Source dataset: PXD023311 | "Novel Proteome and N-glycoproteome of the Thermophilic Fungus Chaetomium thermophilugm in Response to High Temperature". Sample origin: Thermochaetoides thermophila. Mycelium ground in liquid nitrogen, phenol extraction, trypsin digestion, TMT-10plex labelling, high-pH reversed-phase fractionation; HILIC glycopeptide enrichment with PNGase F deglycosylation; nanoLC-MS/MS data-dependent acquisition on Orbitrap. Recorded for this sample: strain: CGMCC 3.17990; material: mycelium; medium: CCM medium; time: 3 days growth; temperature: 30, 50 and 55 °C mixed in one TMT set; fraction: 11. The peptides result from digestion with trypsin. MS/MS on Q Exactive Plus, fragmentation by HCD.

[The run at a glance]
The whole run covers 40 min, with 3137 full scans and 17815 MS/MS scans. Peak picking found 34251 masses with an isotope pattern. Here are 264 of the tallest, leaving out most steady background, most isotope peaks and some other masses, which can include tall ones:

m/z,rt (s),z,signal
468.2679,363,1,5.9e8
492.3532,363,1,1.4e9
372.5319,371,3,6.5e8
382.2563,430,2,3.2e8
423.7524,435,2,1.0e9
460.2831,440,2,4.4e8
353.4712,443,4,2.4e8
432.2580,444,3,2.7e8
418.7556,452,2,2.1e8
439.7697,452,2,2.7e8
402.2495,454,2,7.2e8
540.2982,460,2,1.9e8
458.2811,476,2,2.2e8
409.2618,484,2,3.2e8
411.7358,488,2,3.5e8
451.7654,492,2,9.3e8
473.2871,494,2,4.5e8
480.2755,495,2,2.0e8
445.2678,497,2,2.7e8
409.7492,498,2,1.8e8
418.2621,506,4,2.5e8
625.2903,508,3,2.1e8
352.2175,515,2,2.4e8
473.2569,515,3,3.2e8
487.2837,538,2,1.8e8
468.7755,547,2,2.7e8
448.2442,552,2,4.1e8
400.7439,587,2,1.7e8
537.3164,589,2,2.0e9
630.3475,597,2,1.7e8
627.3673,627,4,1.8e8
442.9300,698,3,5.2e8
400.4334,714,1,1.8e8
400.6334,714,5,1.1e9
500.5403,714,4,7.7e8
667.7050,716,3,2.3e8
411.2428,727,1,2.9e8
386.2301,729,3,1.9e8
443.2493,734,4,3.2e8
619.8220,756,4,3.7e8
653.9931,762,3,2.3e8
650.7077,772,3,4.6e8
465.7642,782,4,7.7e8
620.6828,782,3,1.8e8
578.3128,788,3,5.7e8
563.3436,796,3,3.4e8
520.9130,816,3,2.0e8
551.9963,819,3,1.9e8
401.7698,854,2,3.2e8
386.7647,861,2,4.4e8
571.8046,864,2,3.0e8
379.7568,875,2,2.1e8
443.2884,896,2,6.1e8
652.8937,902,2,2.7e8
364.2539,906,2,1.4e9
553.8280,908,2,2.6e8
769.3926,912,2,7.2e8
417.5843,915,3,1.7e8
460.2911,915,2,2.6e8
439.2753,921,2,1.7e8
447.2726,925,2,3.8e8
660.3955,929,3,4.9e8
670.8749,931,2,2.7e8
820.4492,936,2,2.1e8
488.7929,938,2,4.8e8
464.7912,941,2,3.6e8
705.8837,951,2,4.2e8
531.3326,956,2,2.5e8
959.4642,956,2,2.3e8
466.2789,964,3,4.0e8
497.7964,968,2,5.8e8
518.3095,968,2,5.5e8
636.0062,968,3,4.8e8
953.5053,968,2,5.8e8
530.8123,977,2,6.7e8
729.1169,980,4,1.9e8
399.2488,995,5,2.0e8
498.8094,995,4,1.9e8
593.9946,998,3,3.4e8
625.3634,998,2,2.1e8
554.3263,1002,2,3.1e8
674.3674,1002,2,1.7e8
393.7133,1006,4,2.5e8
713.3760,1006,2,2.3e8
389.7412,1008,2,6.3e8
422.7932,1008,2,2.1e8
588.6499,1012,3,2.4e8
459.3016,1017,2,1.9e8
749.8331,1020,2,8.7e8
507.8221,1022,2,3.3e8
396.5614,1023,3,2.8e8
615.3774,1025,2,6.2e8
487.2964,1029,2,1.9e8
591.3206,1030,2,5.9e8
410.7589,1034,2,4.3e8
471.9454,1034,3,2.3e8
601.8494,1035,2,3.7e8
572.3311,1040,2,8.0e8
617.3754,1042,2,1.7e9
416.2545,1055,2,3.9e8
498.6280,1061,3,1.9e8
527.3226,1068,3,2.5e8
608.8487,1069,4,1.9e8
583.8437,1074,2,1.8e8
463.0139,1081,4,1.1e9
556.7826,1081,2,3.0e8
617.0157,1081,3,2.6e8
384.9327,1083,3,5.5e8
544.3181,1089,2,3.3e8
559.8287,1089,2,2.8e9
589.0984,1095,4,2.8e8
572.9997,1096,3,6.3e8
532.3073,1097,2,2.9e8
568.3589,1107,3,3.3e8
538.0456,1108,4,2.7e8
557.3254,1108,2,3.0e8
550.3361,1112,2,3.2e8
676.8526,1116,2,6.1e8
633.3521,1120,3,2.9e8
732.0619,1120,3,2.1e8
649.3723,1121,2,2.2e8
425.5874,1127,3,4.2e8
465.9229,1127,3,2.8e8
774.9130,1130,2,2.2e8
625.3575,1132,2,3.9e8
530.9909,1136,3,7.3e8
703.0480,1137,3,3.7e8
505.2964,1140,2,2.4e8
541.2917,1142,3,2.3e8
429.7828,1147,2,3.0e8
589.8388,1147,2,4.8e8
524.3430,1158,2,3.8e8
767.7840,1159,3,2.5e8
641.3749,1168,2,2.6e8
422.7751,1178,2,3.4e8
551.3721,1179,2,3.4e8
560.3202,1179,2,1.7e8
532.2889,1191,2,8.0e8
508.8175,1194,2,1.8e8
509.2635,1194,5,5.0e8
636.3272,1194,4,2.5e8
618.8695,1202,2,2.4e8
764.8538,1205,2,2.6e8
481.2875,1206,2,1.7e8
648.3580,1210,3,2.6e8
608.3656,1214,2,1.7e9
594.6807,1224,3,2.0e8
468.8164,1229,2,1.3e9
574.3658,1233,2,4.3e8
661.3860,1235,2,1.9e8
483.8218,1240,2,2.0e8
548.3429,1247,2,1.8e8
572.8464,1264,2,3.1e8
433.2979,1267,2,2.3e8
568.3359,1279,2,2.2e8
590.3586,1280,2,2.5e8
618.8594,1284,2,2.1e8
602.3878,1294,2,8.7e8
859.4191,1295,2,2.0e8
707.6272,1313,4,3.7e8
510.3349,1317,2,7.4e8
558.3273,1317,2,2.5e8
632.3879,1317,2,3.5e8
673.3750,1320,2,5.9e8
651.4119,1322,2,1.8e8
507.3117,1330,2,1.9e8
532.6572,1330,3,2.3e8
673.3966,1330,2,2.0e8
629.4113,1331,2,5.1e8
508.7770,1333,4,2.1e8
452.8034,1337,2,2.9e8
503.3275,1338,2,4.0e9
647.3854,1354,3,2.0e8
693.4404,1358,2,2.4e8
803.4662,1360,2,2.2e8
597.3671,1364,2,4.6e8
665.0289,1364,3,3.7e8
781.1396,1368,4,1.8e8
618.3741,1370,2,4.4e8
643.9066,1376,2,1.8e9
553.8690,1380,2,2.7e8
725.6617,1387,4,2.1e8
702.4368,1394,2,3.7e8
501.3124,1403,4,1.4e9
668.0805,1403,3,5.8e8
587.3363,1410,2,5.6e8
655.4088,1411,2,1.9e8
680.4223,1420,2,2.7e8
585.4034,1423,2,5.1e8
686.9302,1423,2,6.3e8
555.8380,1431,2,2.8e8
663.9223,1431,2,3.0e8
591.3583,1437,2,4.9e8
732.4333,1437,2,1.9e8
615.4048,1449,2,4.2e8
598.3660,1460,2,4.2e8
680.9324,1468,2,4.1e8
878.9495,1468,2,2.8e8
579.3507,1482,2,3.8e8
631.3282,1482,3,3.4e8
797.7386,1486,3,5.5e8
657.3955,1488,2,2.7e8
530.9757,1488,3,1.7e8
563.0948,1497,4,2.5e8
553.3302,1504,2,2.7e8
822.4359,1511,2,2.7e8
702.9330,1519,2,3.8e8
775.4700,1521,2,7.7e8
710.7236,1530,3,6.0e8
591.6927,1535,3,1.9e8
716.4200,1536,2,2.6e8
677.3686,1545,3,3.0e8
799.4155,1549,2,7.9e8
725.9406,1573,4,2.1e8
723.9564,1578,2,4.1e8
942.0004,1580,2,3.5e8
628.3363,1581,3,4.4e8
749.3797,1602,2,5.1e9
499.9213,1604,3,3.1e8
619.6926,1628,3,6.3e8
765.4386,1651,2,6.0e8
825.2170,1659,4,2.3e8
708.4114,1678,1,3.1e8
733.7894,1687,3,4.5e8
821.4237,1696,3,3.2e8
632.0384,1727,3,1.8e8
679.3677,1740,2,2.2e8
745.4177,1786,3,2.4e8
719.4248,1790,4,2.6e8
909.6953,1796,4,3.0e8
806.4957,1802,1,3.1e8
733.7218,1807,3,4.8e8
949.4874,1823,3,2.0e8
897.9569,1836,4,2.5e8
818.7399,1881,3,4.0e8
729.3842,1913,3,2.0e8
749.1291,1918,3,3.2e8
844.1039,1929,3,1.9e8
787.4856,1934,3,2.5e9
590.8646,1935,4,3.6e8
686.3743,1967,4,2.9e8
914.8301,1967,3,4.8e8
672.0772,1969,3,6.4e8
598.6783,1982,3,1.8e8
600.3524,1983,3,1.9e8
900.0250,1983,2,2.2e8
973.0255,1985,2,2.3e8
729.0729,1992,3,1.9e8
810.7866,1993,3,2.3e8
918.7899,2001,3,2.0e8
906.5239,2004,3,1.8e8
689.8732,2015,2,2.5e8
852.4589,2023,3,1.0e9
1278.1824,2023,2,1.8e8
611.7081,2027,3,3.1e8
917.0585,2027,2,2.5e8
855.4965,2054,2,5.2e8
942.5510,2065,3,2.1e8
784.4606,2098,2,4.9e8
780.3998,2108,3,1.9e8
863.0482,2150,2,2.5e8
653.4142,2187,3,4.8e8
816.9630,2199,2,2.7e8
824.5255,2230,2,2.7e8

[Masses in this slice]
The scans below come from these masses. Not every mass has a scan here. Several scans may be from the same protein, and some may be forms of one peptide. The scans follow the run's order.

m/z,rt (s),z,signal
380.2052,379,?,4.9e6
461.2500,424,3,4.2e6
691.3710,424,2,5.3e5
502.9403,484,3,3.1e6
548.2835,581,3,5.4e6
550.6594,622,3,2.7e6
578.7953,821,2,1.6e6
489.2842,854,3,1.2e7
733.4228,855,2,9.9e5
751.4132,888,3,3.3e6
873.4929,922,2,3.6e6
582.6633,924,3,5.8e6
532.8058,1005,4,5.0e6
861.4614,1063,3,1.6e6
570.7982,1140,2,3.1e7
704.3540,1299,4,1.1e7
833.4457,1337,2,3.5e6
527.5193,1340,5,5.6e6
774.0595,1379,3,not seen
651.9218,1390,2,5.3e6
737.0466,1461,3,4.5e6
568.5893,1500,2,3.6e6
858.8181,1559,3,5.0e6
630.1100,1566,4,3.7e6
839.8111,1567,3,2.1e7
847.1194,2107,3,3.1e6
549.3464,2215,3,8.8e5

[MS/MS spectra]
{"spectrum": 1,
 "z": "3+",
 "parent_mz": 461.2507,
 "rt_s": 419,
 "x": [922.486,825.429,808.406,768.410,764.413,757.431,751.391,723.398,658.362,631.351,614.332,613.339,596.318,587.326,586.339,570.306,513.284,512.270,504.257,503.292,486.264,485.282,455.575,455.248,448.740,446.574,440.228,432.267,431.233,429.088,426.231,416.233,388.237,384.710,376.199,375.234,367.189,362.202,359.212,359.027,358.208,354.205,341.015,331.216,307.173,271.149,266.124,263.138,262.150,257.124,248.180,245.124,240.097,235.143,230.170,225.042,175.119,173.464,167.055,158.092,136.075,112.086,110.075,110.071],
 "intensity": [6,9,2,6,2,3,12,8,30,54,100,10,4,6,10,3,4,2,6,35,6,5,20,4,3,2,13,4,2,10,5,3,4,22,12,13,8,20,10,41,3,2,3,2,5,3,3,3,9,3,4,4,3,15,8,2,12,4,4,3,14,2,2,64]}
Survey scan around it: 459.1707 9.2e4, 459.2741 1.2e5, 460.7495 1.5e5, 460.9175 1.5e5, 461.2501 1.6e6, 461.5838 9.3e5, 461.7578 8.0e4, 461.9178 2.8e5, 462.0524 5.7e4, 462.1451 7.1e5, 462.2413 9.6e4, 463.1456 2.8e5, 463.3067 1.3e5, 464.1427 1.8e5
Candidate: (+229.16)-ETPGHQQLSR, 99%
Fragment assignments: 175.12 y1+, 262.15 y2+, 375.23 y3+, 503.29 y4+, 631.35 y5+, 768.41 y6+, 384.71 y6++, 825.43 y7+, 922.49 y8+, 512.27 y9++, 359.21 b1+, 614.33 b4+, 751.39 b5+, 376.20 b5++, 440.23 b6++, 504.26 b7++, 158.09 y1-NH3+, 245.12 y2-NH3+, 358.21 y3-NH3+, 485.28 y4-H2O+, 486.26 y4-NH3+, 613.34 y5-H2O+, 307.17 y5-H2O++, 808.41 y7-NH3+, 596.32 b4-H2O+, 331.22 a1+, 432.27 a2+, 586.34 a4+, 723.40 a5+, 455.25 precursor-H2O+++, 455.58 precursor-NH3+++, 257.12 internal QQ, 266.12 internal HQ, 110.07 imm H, 112.09 imm R-NH3, 230.17 intact tag

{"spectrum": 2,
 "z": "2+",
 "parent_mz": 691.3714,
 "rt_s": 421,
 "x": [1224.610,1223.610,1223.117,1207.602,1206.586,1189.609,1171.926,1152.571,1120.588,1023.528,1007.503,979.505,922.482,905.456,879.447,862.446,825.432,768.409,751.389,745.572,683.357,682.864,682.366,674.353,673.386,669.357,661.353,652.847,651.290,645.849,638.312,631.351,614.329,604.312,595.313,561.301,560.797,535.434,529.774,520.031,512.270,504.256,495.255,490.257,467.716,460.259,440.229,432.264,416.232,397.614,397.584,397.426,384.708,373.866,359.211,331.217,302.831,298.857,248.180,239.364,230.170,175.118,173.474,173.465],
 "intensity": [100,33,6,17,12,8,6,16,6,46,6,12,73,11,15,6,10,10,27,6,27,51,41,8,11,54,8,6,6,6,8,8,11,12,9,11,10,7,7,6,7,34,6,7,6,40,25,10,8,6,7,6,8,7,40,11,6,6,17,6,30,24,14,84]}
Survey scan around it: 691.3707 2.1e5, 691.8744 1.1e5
Same neutral mass as scan 1, in a different charge state and at about the same time. Recurring here: scan 1's b7++, y1+, y5+, y6+, y6++, y7+, y8+ and y9++.
Candidate: (+229.16)-ETPGHQQLSR, 99%
Fragment assignments: 175.12 y1+, 631.35 y5+, 768.41 y6+, 384.71 y6++, 825.43 y7+, 922.48 y8+, 1023.53 y9+, 512.27 y9++, 359.21 b1+, 460.26 b2+, 614.33 b4+, 751.39 b5+, 879.45 b6+, 440.23 b6++, 1007.50 b7+, 504.26 b7++, 1120.59 b8+, 560.80 b8++, 604.31 b9++, 905.46 y8-NH3+, 495.26 b7-H2O++, 1189.61 b9-H2O+, 595.31 b9-H2O++, 331.22 a1+, 432.26 a2+, 979.51 a7+, 682.37 precursor-H2O++, 682.86 precursor-NH3++, 230.17 intact tag, 561.30 b8++ 13C

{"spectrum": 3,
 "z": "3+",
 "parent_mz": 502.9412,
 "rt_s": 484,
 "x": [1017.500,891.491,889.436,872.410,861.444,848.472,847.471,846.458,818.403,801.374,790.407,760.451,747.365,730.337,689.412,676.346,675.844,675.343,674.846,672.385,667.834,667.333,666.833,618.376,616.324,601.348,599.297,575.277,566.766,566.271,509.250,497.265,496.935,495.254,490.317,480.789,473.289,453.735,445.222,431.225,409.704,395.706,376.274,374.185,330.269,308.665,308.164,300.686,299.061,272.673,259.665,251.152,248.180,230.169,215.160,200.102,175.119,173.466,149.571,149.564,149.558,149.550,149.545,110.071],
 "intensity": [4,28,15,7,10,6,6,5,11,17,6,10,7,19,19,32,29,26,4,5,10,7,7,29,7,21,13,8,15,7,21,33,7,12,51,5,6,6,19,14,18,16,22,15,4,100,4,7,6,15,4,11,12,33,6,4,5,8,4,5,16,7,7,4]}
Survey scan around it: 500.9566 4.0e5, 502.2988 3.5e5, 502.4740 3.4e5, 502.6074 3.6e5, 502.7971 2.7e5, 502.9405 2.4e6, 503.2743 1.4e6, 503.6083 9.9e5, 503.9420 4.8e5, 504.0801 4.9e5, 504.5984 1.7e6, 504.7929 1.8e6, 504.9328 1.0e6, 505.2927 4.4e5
Candidate: (+229.16)-RDDMAAQNK(+229.16), 99%
Fragment assignments: 376.27 y1+, 490.32 y2+, 618.38 y3+, 689.41 y4+, 760.45 y5+, 891.49 y6+, 251.15 b2++, 616.32 b3+, 308.67 b3++, 747.37 b4+, 374.19 b4++, 818.40 b5+, 409.70 b5++, 889.44 b6+, 445.22 b6++, 1017.50 b7+, 509.25 b7++, 566.27 b8++, 473.29 y2-NH3+, 601.35 y3-NH3+, 672.39 y4-NH3+, 599.30 b3-NH3+, 730.34 b4-NH3+, 801.37 b5-NH3+, 872.41 b6-NH3+, 790.41 a5+, 861.44 a6+, 496.94 precursor-H2O+++, 497.27 precursor-NH3+++, 200.10 internal AQ, 230.17 intact tag

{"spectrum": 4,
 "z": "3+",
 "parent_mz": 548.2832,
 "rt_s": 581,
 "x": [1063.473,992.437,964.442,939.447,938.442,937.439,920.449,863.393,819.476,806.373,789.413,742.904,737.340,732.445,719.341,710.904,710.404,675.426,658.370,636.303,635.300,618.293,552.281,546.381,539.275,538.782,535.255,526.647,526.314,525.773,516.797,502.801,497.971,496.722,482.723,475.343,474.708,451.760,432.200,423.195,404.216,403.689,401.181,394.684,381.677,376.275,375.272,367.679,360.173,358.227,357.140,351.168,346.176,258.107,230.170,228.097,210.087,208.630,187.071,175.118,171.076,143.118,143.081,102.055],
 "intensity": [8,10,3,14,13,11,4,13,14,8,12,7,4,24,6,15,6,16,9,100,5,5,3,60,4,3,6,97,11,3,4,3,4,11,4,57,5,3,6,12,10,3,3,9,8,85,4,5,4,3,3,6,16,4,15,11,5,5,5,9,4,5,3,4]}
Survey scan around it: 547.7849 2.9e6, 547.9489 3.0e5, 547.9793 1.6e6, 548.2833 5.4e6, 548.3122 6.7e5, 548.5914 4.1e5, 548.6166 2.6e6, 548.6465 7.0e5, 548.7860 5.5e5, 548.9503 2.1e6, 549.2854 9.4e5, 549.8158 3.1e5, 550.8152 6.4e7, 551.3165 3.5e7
Candidate: no peptide assigned

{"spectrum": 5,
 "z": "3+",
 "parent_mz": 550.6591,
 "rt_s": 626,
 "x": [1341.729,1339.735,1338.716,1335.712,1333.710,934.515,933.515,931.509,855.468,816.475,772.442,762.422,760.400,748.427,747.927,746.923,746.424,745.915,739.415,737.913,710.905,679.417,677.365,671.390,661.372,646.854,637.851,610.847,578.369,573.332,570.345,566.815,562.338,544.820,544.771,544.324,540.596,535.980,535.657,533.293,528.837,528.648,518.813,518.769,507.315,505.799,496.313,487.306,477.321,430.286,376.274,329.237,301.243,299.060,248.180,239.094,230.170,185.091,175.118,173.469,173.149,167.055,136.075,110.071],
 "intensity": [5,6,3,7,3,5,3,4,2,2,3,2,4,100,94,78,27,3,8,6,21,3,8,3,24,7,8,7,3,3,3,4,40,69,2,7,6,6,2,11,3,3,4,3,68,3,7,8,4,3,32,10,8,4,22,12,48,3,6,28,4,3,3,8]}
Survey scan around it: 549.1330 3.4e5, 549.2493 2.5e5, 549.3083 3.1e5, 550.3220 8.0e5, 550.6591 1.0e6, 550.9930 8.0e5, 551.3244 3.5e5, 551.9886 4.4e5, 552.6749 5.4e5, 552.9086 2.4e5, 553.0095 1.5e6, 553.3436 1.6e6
Candidate: (+229.16)-VTGK(+229.16)EN(+0.98)GEK(+229.16), 99%
Fragment assignments: 376.27 y1+, 562.34 y3+, 677.37 y4+, 610.85 y7++, 661.37 y8++, 329.24 b1+, 430.29 b2+, 487.31 b3+, 544.82 b6++, 573.33 b7++, 637.85 b8++, 544.32 y3-H2O+, 301.24 a1+, 230.17 intact tag

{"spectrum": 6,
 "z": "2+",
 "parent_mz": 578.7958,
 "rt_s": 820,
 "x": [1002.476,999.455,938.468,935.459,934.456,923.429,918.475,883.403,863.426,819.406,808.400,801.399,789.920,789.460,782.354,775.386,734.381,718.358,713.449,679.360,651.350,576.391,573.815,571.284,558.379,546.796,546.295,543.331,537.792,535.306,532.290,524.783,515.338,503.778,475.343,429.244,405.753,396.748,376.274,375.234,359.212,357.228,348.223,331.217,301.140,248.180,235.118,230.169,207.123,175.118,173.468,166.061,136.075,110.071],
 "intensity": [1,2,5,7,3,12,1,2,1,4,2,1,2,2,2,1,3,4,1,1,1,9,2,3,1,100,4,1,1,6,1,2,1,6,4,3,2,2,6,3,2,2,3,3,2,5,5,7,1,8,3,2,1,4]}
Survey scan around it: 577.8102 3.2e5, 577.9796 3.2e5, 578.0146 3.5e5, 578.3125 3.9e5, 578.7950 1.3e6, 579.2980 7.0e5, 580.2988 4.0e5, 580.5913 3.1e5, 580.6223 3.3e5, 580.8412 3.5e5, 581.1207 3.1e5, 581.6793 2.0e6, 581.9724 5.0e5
Candidate: (+229.16)-EM(+15.99)FETVR, 90%
Fragment assignments: 175.12 y1+, 375.23 y3+, 651.35 y5+, 359.21 b1+, 782.35 b4+, 883.40 b5+, 357.23 y3-H2O+, 734.38 y6-CH4SO+, 718.36 b4-CH4SO+, 819.41 b5-CH4SO+, 918.48 b6-CH4SO+, 331.22 a1+, 546.80 precursor-CH4SO++, 230.17 intact tag

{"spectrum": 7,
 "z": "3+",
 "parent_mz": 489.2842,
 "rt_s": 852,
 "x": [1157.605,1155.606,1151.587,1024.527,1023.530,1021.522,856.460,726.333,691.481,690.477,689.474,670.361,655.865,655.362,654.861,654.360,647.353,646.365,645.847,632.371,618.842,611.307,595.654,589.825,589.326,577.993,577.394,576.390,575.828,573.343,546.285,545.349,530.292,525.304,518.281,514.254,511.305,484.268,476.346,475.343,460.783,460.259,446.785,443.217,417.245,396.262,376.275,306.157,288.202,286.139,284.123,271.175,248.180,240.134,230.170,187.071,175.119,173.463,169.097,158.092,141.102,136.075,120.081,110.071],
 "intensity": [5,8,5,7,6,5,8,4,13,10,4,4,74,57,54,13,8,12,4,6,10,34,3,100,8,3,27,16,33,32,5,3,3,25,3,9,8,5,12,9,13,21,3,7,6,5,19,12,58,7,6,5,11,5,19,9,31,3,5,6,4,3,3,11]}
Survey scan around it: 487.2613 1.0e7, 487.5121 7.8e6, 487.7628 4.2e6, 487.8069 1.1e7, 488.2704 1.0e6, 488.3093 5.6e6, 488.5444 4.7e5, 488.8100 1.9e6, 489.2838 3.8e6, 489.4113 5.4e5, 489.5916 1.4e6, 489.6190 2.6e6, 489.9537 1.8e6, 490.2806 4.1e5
Candidate: (+229.16)-GFK(+229.16)EEEIR, 99%
Fragment assignments: 175.12 y1+, 288.20 y2+, 417.25 y3+, 546.29 y4+, 396.26 b3++, 460.78 b4++, 525.30 b5++, 589.83 b6++, 646.37 b7++, 158.09 y1-NH3+, 271.18 y2-NH3+, 120.08 imm F, 230.17 intact tag

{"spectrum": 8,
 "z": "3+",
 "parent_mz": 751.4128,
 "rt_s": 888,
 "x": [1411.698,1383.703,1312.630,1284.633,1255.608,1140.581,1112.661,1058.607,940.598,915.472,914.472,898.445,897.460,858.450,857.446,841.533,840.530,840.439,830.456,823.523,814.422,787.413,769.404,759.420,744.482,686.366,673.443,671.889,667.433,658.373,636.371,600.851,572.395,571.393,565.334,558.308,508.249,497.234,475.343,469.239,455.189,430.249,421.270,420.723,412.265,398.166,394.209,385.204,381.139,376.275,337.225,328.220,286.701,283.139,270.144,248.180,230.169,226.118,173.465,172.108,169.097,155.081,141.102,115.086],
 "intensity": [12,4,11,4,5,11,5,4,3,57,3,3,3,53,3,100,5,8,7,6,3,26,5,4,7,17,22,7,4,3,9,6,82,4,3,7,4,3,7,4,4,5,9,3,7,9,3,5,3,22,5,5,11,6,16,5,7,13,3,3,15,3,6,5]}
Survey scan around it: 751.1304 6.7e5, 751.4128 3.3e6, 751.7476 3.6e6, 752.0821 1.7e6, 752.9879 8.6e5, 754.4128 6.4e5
Candidate: (+229.16)-AEQQTAGPQN(+0.98)GVPATPVK(+229.16), 99%
Fragment assignments: 376.28 y1+, 475.34 y2+, 572.40 y3+, 286.70 y3++, 673.44 y4+, 337.23 y4++, 744.48 y5+, 841.53 y6+, 421.27 y6++, 940.60 y7+, 430.25 b2+, 558.31 b3+, 686.37 b4+, 787.41 b5+, 858.45 b6+, 915.47 b7+, 1140.58 b9+, 1255.61 b10+, 1312.63 b11+, 1411.70 b12+, 328.22 y4-H2O++, 823.52 y6-H2O+, 412.27 y6-H2O++, 769.40 b5-H2O+, 840.44 b6-H2O+, 897.46 b7-H2O+, 898.45 b7-NH3+, 658.37 a4+, 759.42 a5+, 830.46 a6+, 1284.63 a11+, 1383.70 a12+, 141.10 internal PA-CO, 155.08 internal GP, 169.10 internal PA, 226.12 internal PQ, 270.14 internal PAT, 283.14 internal GPQ, 398.17 internal GPQN(+0.98), 497.23 internal PQN(+0.98)GV, 230.17 intact tag

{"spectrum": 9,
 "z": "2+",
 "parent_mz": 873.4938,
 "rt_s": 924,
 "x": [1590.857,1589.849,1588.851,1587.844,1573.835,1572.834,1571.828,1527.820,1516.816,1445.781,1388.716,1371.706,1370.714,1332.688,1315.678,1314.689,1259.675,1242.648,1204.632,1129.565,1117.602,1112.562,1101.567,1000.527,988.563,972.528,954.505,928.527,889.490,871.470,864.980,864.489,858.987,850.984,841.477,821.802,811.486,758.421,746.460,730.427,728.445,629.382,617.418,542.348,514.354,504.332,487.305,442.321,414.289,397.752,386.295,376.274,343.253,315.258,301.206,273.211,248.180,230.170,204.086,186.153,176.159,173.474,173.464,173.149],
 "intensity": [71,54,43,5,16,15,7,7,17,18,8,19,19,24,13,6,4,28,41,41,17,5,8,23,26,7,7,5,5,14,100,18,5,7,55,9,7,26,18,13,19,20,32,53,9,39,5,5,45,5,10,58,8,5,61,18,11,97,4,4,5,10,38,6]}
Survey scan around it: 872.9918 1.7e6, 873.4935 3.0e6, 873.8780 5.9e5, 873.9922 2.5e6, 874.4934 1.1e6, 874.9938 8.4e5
Candidate: (+229.16)-ALQSENQELQK(+229.16), 99%
Fragment assignments: 376.27 y1+, 504.33 y2+, 617.42 y3+, 746.46 y4+, 988.56 y6+, 1117.60 y7+, 1204.63 y8+, 1332.69 y9+, 1445.78 y10+, 301.21 b1+, 414.29 b2+, 542.35 b3+, 629.38 b4+, 758.42 b5+, 1000.53 b7+, 1129.57 b8+, 1242.65 b9+, 1370.71 b10+, 487.31 y2-NH3+, 728.45 y4-H2O+, 1314.69 y9-H2O+, 1315.68 y9-NH3+, 273.21 a1+, 386.30 a2+, 514.35 a3+, 730.43 a5+, 972.53 a7+, 1101.57 a8+, 864.49 precursor-H2O++, 864.98 precursor-NH3++, 230.17 intact tag, 1371.71 b10+ 13C

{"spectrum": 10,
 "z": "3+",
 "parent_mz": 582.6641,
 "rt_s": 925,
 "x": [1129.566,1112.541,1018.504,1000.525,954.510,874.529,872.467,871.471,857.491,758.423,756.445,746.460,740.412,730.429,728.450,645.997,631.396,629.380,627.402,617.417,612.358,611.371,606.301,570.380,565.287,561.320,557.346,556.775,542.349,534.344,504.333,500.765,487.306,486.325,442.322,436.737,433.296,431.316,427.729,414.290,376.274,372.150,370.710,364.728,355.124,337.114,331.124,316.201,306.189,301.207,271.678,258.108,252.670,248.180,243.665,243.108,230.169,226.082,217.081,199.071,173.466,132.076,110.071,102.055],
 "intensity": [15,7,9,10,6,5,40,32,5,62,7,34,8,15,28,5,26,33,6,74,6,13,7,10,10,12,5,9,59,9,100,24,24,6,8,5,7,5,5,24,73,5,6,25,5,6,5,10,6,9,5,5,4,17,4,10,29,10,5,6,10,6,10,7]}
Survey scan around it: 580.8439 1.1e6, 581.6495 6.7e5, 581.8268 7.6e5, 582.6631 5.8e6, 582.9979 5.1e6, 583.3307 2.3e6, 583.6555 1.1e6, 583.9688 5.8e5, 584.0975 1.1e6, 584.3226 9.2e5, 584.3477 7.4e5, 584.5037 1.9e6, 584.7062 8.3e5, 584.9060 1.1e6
The same neutral mass as scan 9, in a different charge state and at about the same time. Shared peaks include that scan's b4+, b5+, b7+, b8+, y1+, y2+, y3+ and y4+.
Candidate: (+229.16)-ALQSENQELQK(+229.16), 99%
Fragment assignments: 376.27 y1+, 504.33 y2+, 252.67 y2++, 617.42 y3+, 746.46 y4+, 301.21 b1+, 414.29 b2+, 542.35 b3+, 629.38 b4+, 758.42 b5+, 872.47 b6+, 1000.53 b7+, 1129.57 b8+, 486.33 y2-H2O+, 487.31 y2-NH3+, 728.45 y4-H2O+, 364.73 y4-H2O++, 857.49 y5-NH3+, 611.37 b4-H2O+, 612.36 b4-NH3+, 740.41 b5-H2O+, 1112.54 b8-NH3+, 730.43 a5+, 199.07 internal SE-H2O, 217.08 internal SE, 243.11 internal NQ, 258.11 internal QE, 331.12 internal SEN, 372.15 internal ENQ, 102.06 imm E, 230.17 intact tag

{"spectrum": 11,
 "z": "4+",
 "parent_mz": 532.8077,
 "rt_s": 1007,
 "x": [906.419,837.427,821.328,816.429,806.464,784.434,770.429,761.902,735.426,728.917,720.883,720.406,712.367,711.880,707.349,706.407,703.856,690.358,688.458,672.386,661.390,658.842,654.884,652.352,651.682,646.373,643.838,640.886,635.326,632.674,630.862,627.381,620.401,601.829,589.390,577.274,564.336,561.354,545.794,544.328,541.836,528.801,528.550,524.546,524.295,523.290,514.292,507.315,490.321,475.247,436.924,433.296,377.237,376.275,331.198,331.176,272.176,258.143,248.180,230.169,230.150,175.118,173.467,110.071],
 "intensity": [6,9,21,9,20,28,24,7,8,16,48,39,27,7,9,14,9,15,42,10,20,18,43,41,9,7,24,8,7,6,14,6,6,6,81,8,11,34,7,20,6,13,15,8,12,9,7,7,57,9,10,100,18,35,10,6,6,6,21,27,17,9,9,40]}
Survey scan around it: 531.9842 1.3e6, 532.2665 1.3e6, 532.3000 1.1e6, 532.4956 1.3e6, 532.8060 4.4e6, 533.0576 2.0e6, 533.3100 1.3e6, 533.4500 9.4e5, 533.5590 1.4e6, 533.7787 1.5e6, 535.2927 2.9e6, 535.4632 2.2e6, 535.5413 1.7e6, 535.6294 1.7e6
Candidate: (+229.16)-FLVVHTRPEMQQGK(+229.16), 99%
Fragment assignments: 376.28 y1+, 433.30 y2+, 561.35 y3+, 475.25 y6++, 601.83 y8++, 652.35 y9++, 720.88 y10++, 377.24 b1+, 490.32 b2+, 589.39 b3+, 688.46 b4+, 541.84 b7++, 654.88 b9++, 436.92 b9+++, 720.41 b10++, 784.43 b11++, 523.29 b11+++, 544.33 y3-NH3+, 672.39 y4-NH3+, 643.84 y9-NH3++, 712.37 y10-NH3++, 761.90 y11-NH3++, 646.37 b9-NH3++, 528.55 precursor-NH3++++, 110.07 imm H, 230.17 intact tag, 528.80 precursor-NH3++++ 13C

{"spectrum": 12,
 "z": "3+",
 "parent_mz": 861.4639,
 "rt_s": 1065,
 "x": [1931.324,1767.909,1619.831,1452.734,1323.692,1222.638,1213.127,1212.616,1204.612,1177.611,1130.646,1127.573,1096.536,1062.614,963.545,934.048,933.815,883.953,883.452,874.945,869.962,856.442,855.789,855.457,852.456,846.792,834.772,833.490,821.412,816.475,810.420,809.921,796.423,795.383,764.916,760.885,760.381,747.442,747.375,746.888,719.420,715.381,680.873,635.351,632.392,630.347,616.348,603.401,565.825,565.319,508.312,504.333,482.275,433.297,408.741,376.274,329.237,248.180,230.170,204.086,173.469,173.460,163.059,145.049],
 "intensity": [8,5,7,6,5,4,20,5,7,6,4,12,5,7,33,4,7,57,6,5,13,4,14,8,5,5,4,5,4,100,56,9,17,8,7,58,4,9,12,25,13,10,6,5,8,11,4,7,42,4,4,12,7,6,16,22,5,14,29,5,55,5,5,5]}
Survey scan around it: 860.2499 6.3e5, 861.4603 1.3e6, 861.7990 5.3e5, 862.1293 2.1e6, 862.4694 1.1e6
Candidate: (+229.16)-VAEK(+229.16)EDETC(+57.02)VFPSQQK(+229.16), 99%
Fragment assignments: 376.27 y1+, 504.33 y2+, 632.39 y3+, 719.42 y4+, 816.48 y5+, 408.74 y5++, 963.55 y6+, 482.28 y6++, 1062.61 y7+, 1222.64 y8+, 1323.69 y9+, 1452.73 y10+, 1127.57 y15++, 329.24 b1+, 508.31 b5++, 1130.65 b6+, 565.83 b6++, 630.35 b7++, 680.87 b8++, 760.89 b9++, 1619.83 b10+, 810.42 b10++, 883.95 b11++, 874.95 b11-H2O++, 855.46 precursor-H2O+++, 855.79 precursor-NH3+++, 616.35 internal EK(+229.16)E, 230.17 intact tag

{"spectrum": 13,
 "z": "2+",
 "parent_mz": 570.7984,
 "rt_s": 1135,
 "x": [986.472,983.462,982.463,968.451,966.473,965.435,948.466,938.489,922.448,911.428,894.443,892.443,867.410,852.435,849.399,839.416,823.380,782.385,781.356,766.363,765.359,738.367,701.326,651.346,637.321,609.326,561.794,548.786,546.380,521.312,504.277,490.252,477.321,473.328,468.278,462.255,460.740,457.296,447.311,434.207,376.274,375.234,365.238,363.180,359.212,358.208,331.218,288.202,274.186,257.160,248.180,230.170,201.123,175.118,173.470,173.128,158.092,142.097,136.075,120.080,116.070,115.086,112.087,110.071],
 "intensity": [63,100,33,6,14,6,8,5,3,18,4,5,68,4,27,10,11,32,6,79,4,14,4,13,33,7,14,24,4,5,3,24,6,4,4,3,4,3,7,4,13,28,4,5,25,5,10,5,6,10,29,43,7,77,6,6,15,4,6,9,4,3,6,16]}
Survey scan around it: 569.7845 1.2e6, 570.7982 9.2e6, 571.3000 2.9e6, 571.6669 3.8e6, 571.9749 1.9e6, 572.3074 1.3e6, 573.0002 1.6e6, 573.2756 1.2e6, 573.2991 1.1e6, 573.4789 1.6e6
Relative to scan 6, the neutral mass is about 15.99 Da lighter. The peaks in common include scan 6's b1+, y1+, y3+ and y5+. Shifted by that mass: scan 6's b4+ to 766.36, b5+ to 867.41.
Candidate: (+229.16)-EMFETVR, 99%
Fragment assignments: 175.12 y1+, 274.19 y2+, 375.23 y3+, 504.28 y4+, 651.35 y5+, 782.39 y6+, 359.21 b1+, 490.25 b2+, 637.32 b3+, 766.36 b4+, 867.41 b5+, 966.47 b6+, 158.09 y1-NH3+, 257.16 y2-NH3+, 358.21 y3-NH3+, 765.36 y6-NH3+, 849.40 b5-H2O+, 948.47 b6-H2O+, 331.22 a1+, 462.26 a2+, 609.33 a3+, 738.37 a4+, 839.42 a5+, 938.49 a6+, 561.79 precursor-H2O++, 173.13 internal TV-CO, 201.12 internal TV, 112.09 imm R-NH3, 120.08 imm F, 230.17 intact tag

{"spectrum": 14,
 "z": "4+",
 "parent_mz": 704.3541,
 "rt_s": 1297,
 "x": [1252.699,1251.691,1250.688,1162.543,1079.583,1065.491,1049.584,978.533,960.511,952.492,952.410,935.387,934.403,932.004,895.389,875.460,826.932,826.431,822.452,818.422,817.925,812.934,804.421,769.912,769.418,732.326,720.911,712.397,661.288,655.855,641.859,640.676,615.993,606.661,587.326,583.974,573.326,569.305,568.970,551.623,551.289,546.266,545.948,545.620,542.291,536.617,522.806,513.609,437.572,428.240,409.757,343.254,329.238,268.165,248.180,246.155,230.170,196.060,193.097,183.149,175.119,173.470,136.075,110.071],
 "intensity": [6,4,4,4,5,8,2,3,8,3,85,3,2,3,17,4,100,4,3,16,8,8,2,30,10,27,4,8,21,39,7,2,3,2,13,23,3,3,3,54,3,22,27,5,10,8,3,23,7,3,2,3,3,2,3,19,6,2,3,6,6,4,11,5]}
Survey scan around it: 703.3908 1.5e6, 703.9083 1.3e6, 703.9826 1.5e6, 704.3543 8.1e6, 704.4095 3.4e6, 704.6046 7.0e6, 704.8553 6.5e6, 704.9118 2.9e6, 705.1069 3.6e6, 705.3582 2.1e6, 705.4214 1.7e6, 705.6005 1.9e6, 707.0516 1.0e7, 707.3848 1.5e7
Candidate: (+229.16)-LGVYRPEEHIDNPLGYADGQDAR, 99%
Fragment assignments: 175.12 y1+, 246.16 y2+, 546.27 y5+, 661.29 y6+, 732.33 y7+, 895.39 y8+, 952.41 y9+, 1065.49 y10+, 1162.54 y11+, 343.25 b1+, 409.76 b5++, 522.81 b7++, 587.33 b8++, 655.86 b9++, 437.57 b9+++, 712.40 b10++, 769.91 b11++, 513.61 b11+++, 826.93 b12++, 551.62 b12+++, 875.46 b13++, 583.97 b13+++, 932.00 b14++, 960.51 b15++, 640.68 b15+++, 934.40 y9-H2O+, 935.39 y9-NH3+, 817.93 b12-H2O++, 818.42 b12-NH3++, 268.17 internal PLG, 110.07 imm H, 136.08 imm Y, 230.17 intact tag

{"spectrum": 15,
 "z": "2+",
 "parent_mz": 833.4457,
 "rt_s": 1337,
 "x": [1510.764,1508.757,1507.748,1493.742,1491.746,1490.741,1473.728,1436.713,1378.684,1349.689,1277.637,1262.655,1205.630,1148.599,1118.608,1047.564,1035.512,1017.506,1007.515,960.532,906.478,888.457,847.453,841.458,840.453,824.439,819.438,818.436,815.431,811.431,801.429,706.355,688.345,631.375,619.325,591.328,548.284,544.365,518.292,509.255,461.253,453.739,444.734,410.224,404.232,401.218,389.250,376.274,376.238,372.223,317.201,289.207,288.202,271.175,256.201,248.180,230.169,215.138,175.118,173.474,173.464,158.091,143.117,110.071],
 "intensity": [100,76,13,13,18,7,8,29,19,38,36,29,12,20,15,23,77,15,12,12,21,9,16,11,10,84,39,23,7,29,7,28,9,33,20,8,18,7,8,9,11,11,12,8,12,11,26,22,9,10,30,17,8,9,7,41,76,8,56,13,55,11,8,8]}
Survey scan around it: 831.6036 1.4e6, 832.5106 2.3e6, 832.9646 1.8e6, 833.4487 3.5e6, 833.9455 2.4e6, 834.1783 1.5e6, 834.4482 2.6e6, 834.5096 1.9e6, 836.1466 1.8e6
Candidate: (+229.16)-SSGSASLSEIETLR, 99%
Fragment assignments: 175.12 y1+, 288.20 y2+, 389.25 y3+, 518.29 y4+, 631.38 y5+, 847.45 y7+, 960.53 y8+, 1047.56 y9+, 1118.61 y10+, 1205.63 y11+, 1262.66 y12+, 1349.69 y13+, 317.20 b1+, 404.23 b2+, 461.25 b3+, 548.28 b4+, 619.33 b5+, 706.36 b6+, 819.44 b7+, 906.48 b8+, 1035.51 b9+, 1148.60 b10+, 1277.64 b11+, 1378.68 b12+, 158.09 y1-NH3+, 271.18 y2-NH3+, 372.22 y3-NH3+, 688.35 b6-H2O+, 801.43 b7-H2O+, 888.46 b8-H2O+, 1017.51 b9-H2O+, 289.21 a1+, 376.24 a2+, 591.33 a5+, 1007.52 a9+, 824.44 precursor-H2O++, 215.14 internal TL, 230.17 intact tag

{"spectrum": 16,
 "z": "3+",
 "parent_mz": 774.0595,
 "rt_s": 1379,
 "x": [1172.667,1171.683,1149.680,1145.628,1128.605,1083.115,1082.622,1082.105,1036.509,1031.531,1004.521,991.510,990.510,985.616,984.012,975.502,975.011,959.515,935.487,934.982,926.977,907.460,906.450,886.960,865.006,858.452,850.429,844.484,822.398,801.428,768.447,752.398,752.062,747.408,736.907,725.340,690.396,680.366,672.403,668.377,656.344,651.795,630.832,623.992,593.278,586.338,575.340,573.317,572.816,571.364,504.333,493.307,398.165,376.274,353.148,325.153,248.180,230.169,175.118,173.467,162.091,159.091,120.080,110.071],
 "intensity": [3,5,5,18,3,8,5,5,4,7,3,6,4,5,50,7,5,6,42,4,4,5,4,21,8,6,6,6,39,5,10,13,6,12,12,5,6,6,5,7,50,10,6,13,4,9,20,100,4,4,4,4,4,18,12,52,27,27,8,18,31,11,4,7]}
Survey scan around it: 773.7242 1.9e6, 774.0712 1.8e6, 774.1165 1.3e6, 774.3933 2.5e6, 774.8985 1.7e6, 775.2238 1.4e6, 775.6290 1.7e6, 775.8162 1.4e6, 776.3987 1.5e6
Candidate: unidentified

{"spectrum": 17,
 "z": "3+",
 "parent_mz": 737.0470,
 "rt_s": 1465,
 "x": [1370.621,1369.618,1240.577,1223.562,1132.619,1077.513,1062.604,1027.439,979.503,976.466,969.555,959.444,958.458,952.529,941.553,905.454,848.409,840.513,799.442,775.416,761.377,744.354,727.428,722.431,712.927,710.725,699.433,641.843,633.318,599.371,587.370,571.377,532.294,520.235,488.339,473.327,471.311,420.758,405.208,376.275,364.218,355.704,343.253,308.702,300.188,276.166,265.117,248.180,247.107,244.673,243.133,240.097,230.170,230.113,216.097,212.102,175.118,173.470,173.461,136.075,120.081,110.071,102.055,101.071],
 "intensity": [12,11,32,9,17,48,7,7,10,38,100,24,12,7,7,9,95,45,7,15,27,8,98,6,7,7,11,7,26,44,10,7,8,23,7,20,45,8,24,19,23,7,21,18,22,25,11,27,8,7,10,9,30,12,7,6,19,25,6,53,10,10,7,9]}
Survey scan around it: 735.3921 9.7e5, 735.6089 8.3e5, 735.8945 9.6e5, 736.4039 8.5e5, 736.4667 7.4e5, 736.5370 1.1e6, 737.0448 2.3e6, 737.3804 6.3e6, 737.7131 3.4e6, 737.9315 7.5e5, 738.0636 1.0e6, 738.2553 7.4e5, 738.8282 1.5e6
Candidate: (+229.16)-LQQQLEYTQSQLDETR, 99%
Fragment assignments: 175.12 y1+, 276.17 y2+, 405.21 y3+, 520.24 y4+, 633.32 y5+, 761.38 y6+, 848.41 y7+, 976.47 y8+, 1077.51 y9+, 1240.58 y10+, 1369.62 y11+, 343.25 b1+, 471.31 b2+, 599.37 b3+, 727.43 b4+, 840.51 b5+, 969.56 b6+, 1132.62 b7+, 744.35 y6-NH3+, 958.46 y8-H2O+, 959.44 y8-NH3+, 1223.56 y10-NH3+, 952.53 b6-NH3+, 571.38 a3+, 699.43 a4+, 941.55 a6+, 212.10 internal TQ-H2O, 216.10 internal QS, 230.11 internal TQ, 243.13 internal LE, 247.11 internal YT-H2O, 265.12 internal YT, 101.07 imm Q, 102.06 imm E, 136.08 imm Y, 230.17 intact tag, 1370.62 y11+ 13C

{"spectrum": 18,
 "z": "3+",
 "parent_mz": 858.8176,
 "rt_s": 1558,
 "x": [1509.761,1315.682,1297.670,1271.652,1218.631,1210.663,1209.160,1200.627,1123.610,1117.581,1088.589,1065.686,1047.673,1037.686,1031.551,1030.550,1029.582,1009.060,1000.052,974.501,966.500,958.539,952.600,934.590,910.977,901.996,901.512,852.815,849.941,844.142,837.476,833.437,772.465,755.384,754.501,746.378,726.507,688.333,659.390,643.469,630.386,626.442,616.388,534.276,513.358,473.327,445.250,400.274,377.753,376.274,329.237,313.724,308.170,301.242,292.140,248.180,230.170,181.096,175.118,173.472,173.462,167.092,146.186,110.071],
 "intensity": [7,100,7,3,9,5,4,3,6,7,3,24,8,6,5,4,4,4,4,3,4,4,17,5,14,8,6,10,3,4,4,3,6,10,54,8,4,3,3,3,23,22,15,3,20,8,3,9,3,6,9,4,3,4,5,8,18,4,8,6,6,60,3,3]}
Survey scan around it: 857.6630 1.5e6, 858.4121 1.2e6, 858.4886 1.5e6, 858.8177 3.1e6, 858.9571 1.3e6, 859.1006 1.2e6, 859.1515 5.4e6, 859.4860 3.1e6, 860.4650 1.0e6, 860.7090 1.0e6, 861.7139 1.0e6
Candidate: (+229.16)-VAILQPTLH(+57.02)PTSEELTIGNVR, 90%
Fragment assignments: 175.12 y1+, 445.25 y4+, 772.47 y7+, 901.51 y8+, 1030.55 y9+, 1117.58 y10+, 1218.63 y11+, 1315.68 y12+, 1509.76 y13+, 755.38 y13++, 910.98 y16++, 1031.55 y18++, 1123.61 y20++, 329.24 b1+, 400.27 b2+, 513.36 b3+, 626.44 b4+, 754.50 b5+, 952.60 b7+, 1065.69 b8+, 630.39 b9++, 837.48 b13++, 902.00 b14++, 958.54 b15++, 1009.06 b16++, 1200.63 y11-H2O+, 1297.67 y12-H2O+, 746.38 y13-H2O++, 966.50 y17-NH3++, 934.59 b7-H2O+, 1047.67 b8-H2O+, 1000.05 b16-H2O++, 301.24 a1+, 726.51 a5+, 1037.69 a8+, 852.82 precursor-H2O+++, 292.14 internal H(+57.02)P, 308.17 internal LH(+57.02), 110.07 imm H, 230.17 intact tag

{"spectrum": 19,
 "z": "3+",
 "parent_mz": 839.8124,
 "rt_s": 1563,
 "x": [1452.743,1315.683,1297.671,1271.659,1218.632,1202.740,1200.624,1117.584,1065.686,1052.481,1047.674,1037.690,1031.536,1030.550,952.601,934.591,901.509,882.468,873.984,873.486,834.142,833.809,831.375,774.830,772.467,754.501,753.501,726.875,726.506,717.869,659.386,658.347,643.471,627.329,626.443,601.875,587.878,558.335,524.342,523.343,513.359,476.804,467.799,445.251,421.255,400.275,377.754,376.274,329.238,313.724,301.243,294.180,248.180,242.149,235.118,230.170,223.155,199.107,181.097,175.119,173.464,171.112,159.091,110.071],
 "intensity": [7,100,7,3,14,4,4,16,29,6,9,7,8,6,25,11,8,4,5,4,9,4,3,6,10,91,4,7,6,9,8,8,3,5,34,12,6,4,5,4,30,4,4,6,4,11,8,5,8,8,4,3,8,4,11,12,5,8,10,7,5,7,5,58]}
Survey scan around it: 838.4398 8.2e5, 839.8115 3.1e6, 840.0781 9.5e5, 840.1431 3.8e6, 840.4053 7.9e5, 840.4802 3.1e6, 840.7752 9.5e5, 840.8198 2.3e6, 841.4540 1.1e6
Relative to scan 18, this peptide measures about 57.02 Da lighter. Shared peaks include scan 18's y1+, y4+, y7+, y8+, y9+, y10+, y11+ and y12+. Moved by the same mass, divided by the ion's charge: that scan's b9++ to 601.88, b14++ to 873.49, y13+ to 1452.74, y13++ to 726.88, y16++ to 882.47.
Candidate: (+229.16)-VAILQPTLHPTSEELTIGNVR, 99%
Fragment assignments: 175.12 y1+, 445.25 y4+, 558.34 y5+, 659.39 y6+, 772.47 y7+, 901.51 y8+, 1030.55 y9+, 1117.58 y10+, 1218.63 y11+, 1315.68 y12+, 658.35 y12++, 1452.74 y13+, 726.88 y13++, 882.47 y16++, 329.24 b1+, 400.28 b2+, 513.36 b3+, 626.44 b4+, 754.50 b5+, 952.60 b7+, 1065.69 b8+, 1202.74 b9+, 601.88 b9++, 873.49 b14++, 1200.62 y11-H2O+, 1297.67 y12-H2O+, 717.87 y13-H2O++, 934.59 b7-H2O+, 1047.67 b8-H2O+, 301.24 a1+, 726.51 a5+, 1037.69 a8+, 833.81 precursor-H2O+++, 834.14 precursor-NH3+++, 171.11 internal IG, 181.10 internal PT-H2O, 199.11 internal PT, 235.12 internal HP, 242.15 internal LQ, 110.07 imm H, 230.17 intact tag, 873.98 b14++ 13C

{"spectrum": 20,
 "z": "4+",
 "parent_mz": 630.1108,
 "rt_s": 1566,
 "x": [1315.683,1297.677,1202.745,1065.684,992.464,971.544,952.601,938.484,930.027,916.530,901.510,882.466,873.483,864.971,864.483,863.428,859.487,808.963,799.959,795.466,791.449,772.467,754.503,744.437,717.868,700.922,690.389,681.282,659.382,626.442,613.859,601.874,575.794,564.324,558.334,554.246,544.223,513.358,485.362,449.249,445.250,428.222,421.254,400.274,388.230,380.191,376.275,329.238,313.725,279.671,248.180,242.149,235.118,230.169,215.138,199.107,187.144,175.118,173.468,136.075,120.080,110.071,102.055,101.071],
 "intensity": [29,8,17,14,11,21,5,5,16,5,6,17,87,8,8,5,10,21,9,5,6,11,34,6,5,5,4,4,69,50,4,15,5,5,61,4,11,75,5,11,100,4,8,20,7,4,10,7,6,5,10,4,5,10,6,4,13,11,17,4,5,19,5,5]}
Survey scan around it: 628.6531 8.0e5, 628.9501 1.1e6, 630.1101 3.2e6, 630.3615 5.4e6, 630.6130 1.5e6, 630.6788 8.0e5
The same neutral mass as scan 19, at another charge and at about the same time. Recurring here: scan 19's y1+, y4+, y5+, y6+, y7+, y8+, y12+ and y16++.
Candidate: (+229.16)-VAILQPTLHPTSEELTIGNVR, 99%
Fragment assignments: 175.12 y1+, 388.23 y3+, 445.25 y4+, 558.33 y5+, 279.67 y5++, 659.38 y6+, 772.47 y7+, 901.51 y8+, 1315.68 y12+, 882.47 y16++, 329.24 b1+, 400.27 b2+, 513.36 b3+, 626.44 b4+, 754.50 b5+, 952.60 b7+, 1065.68 b8+, 1202.75 b9+, 601.87 b9++, 700.92 b11++, 744.44 b12++, 808.96 b13++, 873.48 b14++, 930.03 b15++, 428.22 y4-NH3+, 1297.68 y12-H2O+, 717.87 y13-H2O++, 799.96 b13-H2O++, 864.48 b14-H2O++, 864.97 b14-NH3++, 971.54 b16-H2O++, 485.36 a3+, 187.14 internal TL-CO, 199.11 internal PT, 215.14 internal TL, 235.12 internal HP, 242.15 internal LQ, 449.25 internal PTLH, 544.22 internal PTSEE, 101.07 imm Q, 102.06 imm E, 110.07 imm H, 230.17 intact tag

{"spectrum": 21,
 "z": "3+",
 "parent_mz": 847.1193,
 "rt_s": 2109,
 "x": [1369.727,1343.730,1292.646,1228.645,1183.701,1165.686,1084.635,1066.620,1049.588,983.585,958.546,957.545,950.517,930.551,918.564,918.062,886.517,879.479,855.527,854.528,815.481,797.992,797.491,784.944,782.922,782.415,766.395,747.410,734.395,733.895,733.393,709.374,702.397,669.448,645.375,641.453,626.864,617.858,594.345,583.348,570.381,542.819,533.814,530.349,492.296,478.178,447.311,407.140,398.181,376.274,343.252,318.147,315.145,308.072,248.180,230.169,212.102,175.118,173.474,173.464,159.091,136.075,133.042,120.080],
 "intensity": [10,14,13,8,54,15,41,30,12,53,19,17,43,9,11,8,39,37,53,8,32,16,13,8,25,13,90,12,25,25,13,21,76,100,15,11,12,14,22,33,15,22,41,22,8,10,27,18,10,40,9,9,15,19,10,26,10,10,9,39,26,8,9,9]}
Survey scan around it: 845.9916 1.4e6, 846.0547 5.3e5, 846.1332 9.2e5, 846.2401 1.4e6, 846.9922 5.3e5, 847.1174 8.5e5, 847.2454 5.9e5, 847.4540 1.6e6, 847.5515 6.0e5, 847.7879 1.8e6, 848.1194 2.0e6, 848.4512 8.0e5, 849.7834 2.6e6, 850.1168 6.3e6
Candidate: (+229.16)-IGLGVWQTVC(+57.02)M(+15.99)VALGDM(+15.99)AK(+229.16), 99%
Fragment assignments: 376.27 y1+, 447.31 y2+, 594.35 y3+, 709.37 y4+, 766.40 y5+, 879.48 y6+, 950.52 y7+, 1049.59 y8+, 343.25 b1+, 570.38 b4+, 669.45 b5+, 855.53 b6+, 983.59 b7+, 1084.64 b8+, 1183.70 b9+, 1343.73 b10+, 530.35 y3-CH4SO+, 645.38 y4-CH4SO+, 702.40 y5-CH4SO+, 815.48 y6-CH4SO+, 886.52 y7-CH4SO+, 1292.65 y10-CH4SO+, 1066.62 b8-H2O+, 1165.69 b9-H2O+, 641.45 a5+, 308.07 internal C(+57.02)M(+15.99), 315.15 internal WQ, 318.15 internal M(+15.99)VA, 407.14 internal VC(+57.02)M(+15.99), 478.18 internal C(+57.02)M(+15.99)VA, 133.04 imm C(cam), 159.09 imm W, 230.17 intact tag

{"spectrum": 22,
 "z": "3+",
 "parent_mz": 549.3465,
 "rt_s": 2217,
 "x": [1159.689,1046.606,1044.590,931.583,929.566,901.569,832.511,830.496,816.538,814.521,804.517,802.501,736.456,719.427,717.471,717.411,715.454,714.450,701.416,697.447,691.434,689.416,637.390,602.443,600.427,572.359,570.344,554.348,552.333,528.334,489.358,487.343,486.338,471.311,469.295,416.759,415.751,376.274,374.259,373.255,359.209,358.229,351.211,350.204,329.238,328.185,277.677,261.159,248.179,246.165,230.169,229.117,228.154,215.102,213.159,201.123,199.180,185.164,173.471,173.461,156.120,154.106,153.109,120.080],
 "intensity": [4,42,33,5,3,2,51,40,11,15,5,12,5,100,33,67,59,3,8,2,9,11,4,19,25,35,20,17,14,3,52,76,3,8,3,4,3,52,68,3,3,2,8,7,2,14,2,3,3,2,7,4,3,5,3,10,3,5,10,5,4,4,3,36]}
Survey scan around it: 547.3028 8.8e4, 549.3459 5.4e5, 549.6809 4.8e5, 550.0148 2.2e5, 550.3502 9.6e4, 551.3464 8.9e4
Candidate: unassigned
Seems to contain ions of: (+229.16)-AGLTFLVDLIK(+229.16) (3+), giving 358.23 b2+, 376.27 y1+, 471.31 b3+, 489.36 y2+, 572.36 b4+, 602.44 y3+, 717.47 y4+, 719.43 b5+, 816.54 y5+, 832.51 b6+, 931.58 b7+, 1046.61 b8+, 1159.69 b9+

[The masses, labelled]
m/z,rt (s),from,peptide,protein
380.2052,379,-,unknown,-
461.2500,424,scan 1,(+229.16)-ETPGHQQLSR,Transcription initiation factor TFIIE (Alpha subunit)-like protein (G0SGH4)
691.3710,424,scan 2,(+229.16)-ETPGHQQLSR,Transcription initiation factor TFIIE (Alpha subunit)-like protein (G0SGH4)
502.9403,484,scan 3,(+229.16)-RDDMAAQNK(+229.16),MLP1
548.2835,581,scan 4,unknown,-
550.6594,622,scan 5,(+229.16)-VTGK(+229.16)EN(+0.98)GEK(+229.16),Putative mitochondrial carrier protein (G0S028)
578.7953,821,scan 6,(+229.16)-EM(+15.99)FETVR,Heterokaryon incompatibility protein HET-C-like protein (G0RYJ7)
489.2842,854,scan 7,(+229.16)-GFK(+229.16)EEEIR,MLP1
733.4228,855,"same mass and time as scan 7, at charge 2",(+229.16)-GFK(+229.16)EEEIR,MLP1
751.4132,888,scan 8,(+229.16)-AEQQTAGPQN(+0.98)GVPATPVK(+229.16),MLP1
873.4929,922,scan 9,(+229.16)-ALQSENQELQK(+229.16),MLP1
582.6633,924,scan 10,(+229.16)-ALQSENQELQK(+229.16),MLP1
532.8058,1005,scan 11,(+229.16)-FLVVHTRPEMQQGK(+229.16),Transcription initiation factor TFIIE (Alpha subunit)-like protein (G0SGH4)
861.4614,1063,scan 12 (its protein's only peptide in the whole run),(+229.16)-VAEK(+229.16)EDETC(+57.02)VFPSQQK(+229.16),Uncharacterized protein (G0SGI6) (rests on one peptide)
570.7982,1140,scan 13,(+229.16)-EMFETVR,Heterokaryon incompatibility protein HET-C-like protein (G0RYJ7)
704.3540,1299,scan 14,(+229.16)-LGVYRPEEHIDNPLGYADGQDAR,Heterokaryon incompatibility protein HET-C-like protein (G0RYJ7)
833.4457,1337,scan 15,(+229.16)-SSGSASLSEIETLR,MLP1
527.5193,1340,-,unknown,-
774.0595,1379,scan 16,unknown,-
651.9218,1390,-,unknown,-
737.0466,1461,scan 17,(+229.16)-LQQQLEYTQSQLDETR,MLP1
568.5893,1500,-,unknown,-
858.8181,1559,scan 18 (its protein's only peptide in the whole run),(+229.16)-VAILQPTLH(+57.02)PTSEELTIGNVR,Small COPII coat GTPase SAR1 (G0S5B2) (rests on one peptide)
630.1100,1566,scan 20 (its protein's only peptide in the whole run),(+229.16)-VAILQPTLHPTSEELTIGNVR,Small COPII coat GTPase SAR1 (G0S5B2) (rests on one peptide)
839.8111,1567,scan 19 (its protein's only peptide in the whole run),(+229.16)-VAILQPTLHPTSEELTIGNVR,Small COPII coat GTPase SAR1 (G0S5B2) (rests on one peptide)
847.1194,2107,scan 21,(+229.16)-IGLGVWQTVC(+57.02)M(+15.99)VALGDM(+15.99)AK(+229.16),Putative mitochondrial carrier protein (G0S028)
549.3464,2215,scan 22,unknown,-

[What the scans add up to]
- Scans 1, 2 and 11: 2 peptides of Transcription initiation factor TFIIE (Alpha subunit)-like protein (CTHT_0066340, G0SGH4, Chaetomium thermophilum). These scans cover residues 61-74 and 157-166 of its 350 residues.
- Scans 3, 7, 8, 9, 10, 15 and 17: 6 peptides of Protein MLP1 homolog (MLP1, G0SA56, Chaetomium thermophilum). These scans cover residues 110-123, 746-756, 1175-1183, 1253-1268, 1348-1355 and 1673-1690 of its 2085 residues.
- Scans 5 and 21: 2 peptides of Putative mitochondrial carrier protein (CTHT_0008520, G0S028, Chaetomium thermophilum). These scans cover residues 205-213 and 282-300 of its 315 residues.
- Scans 6, 13 and 14: 2 peptides of Heterokaryon incompatibility protein HET-C-like protein (CTHT_0006940, G0RYJ7, Chaetomium thermophilum). These scans cover residues 125-147 and 543-549 of its 764 residues.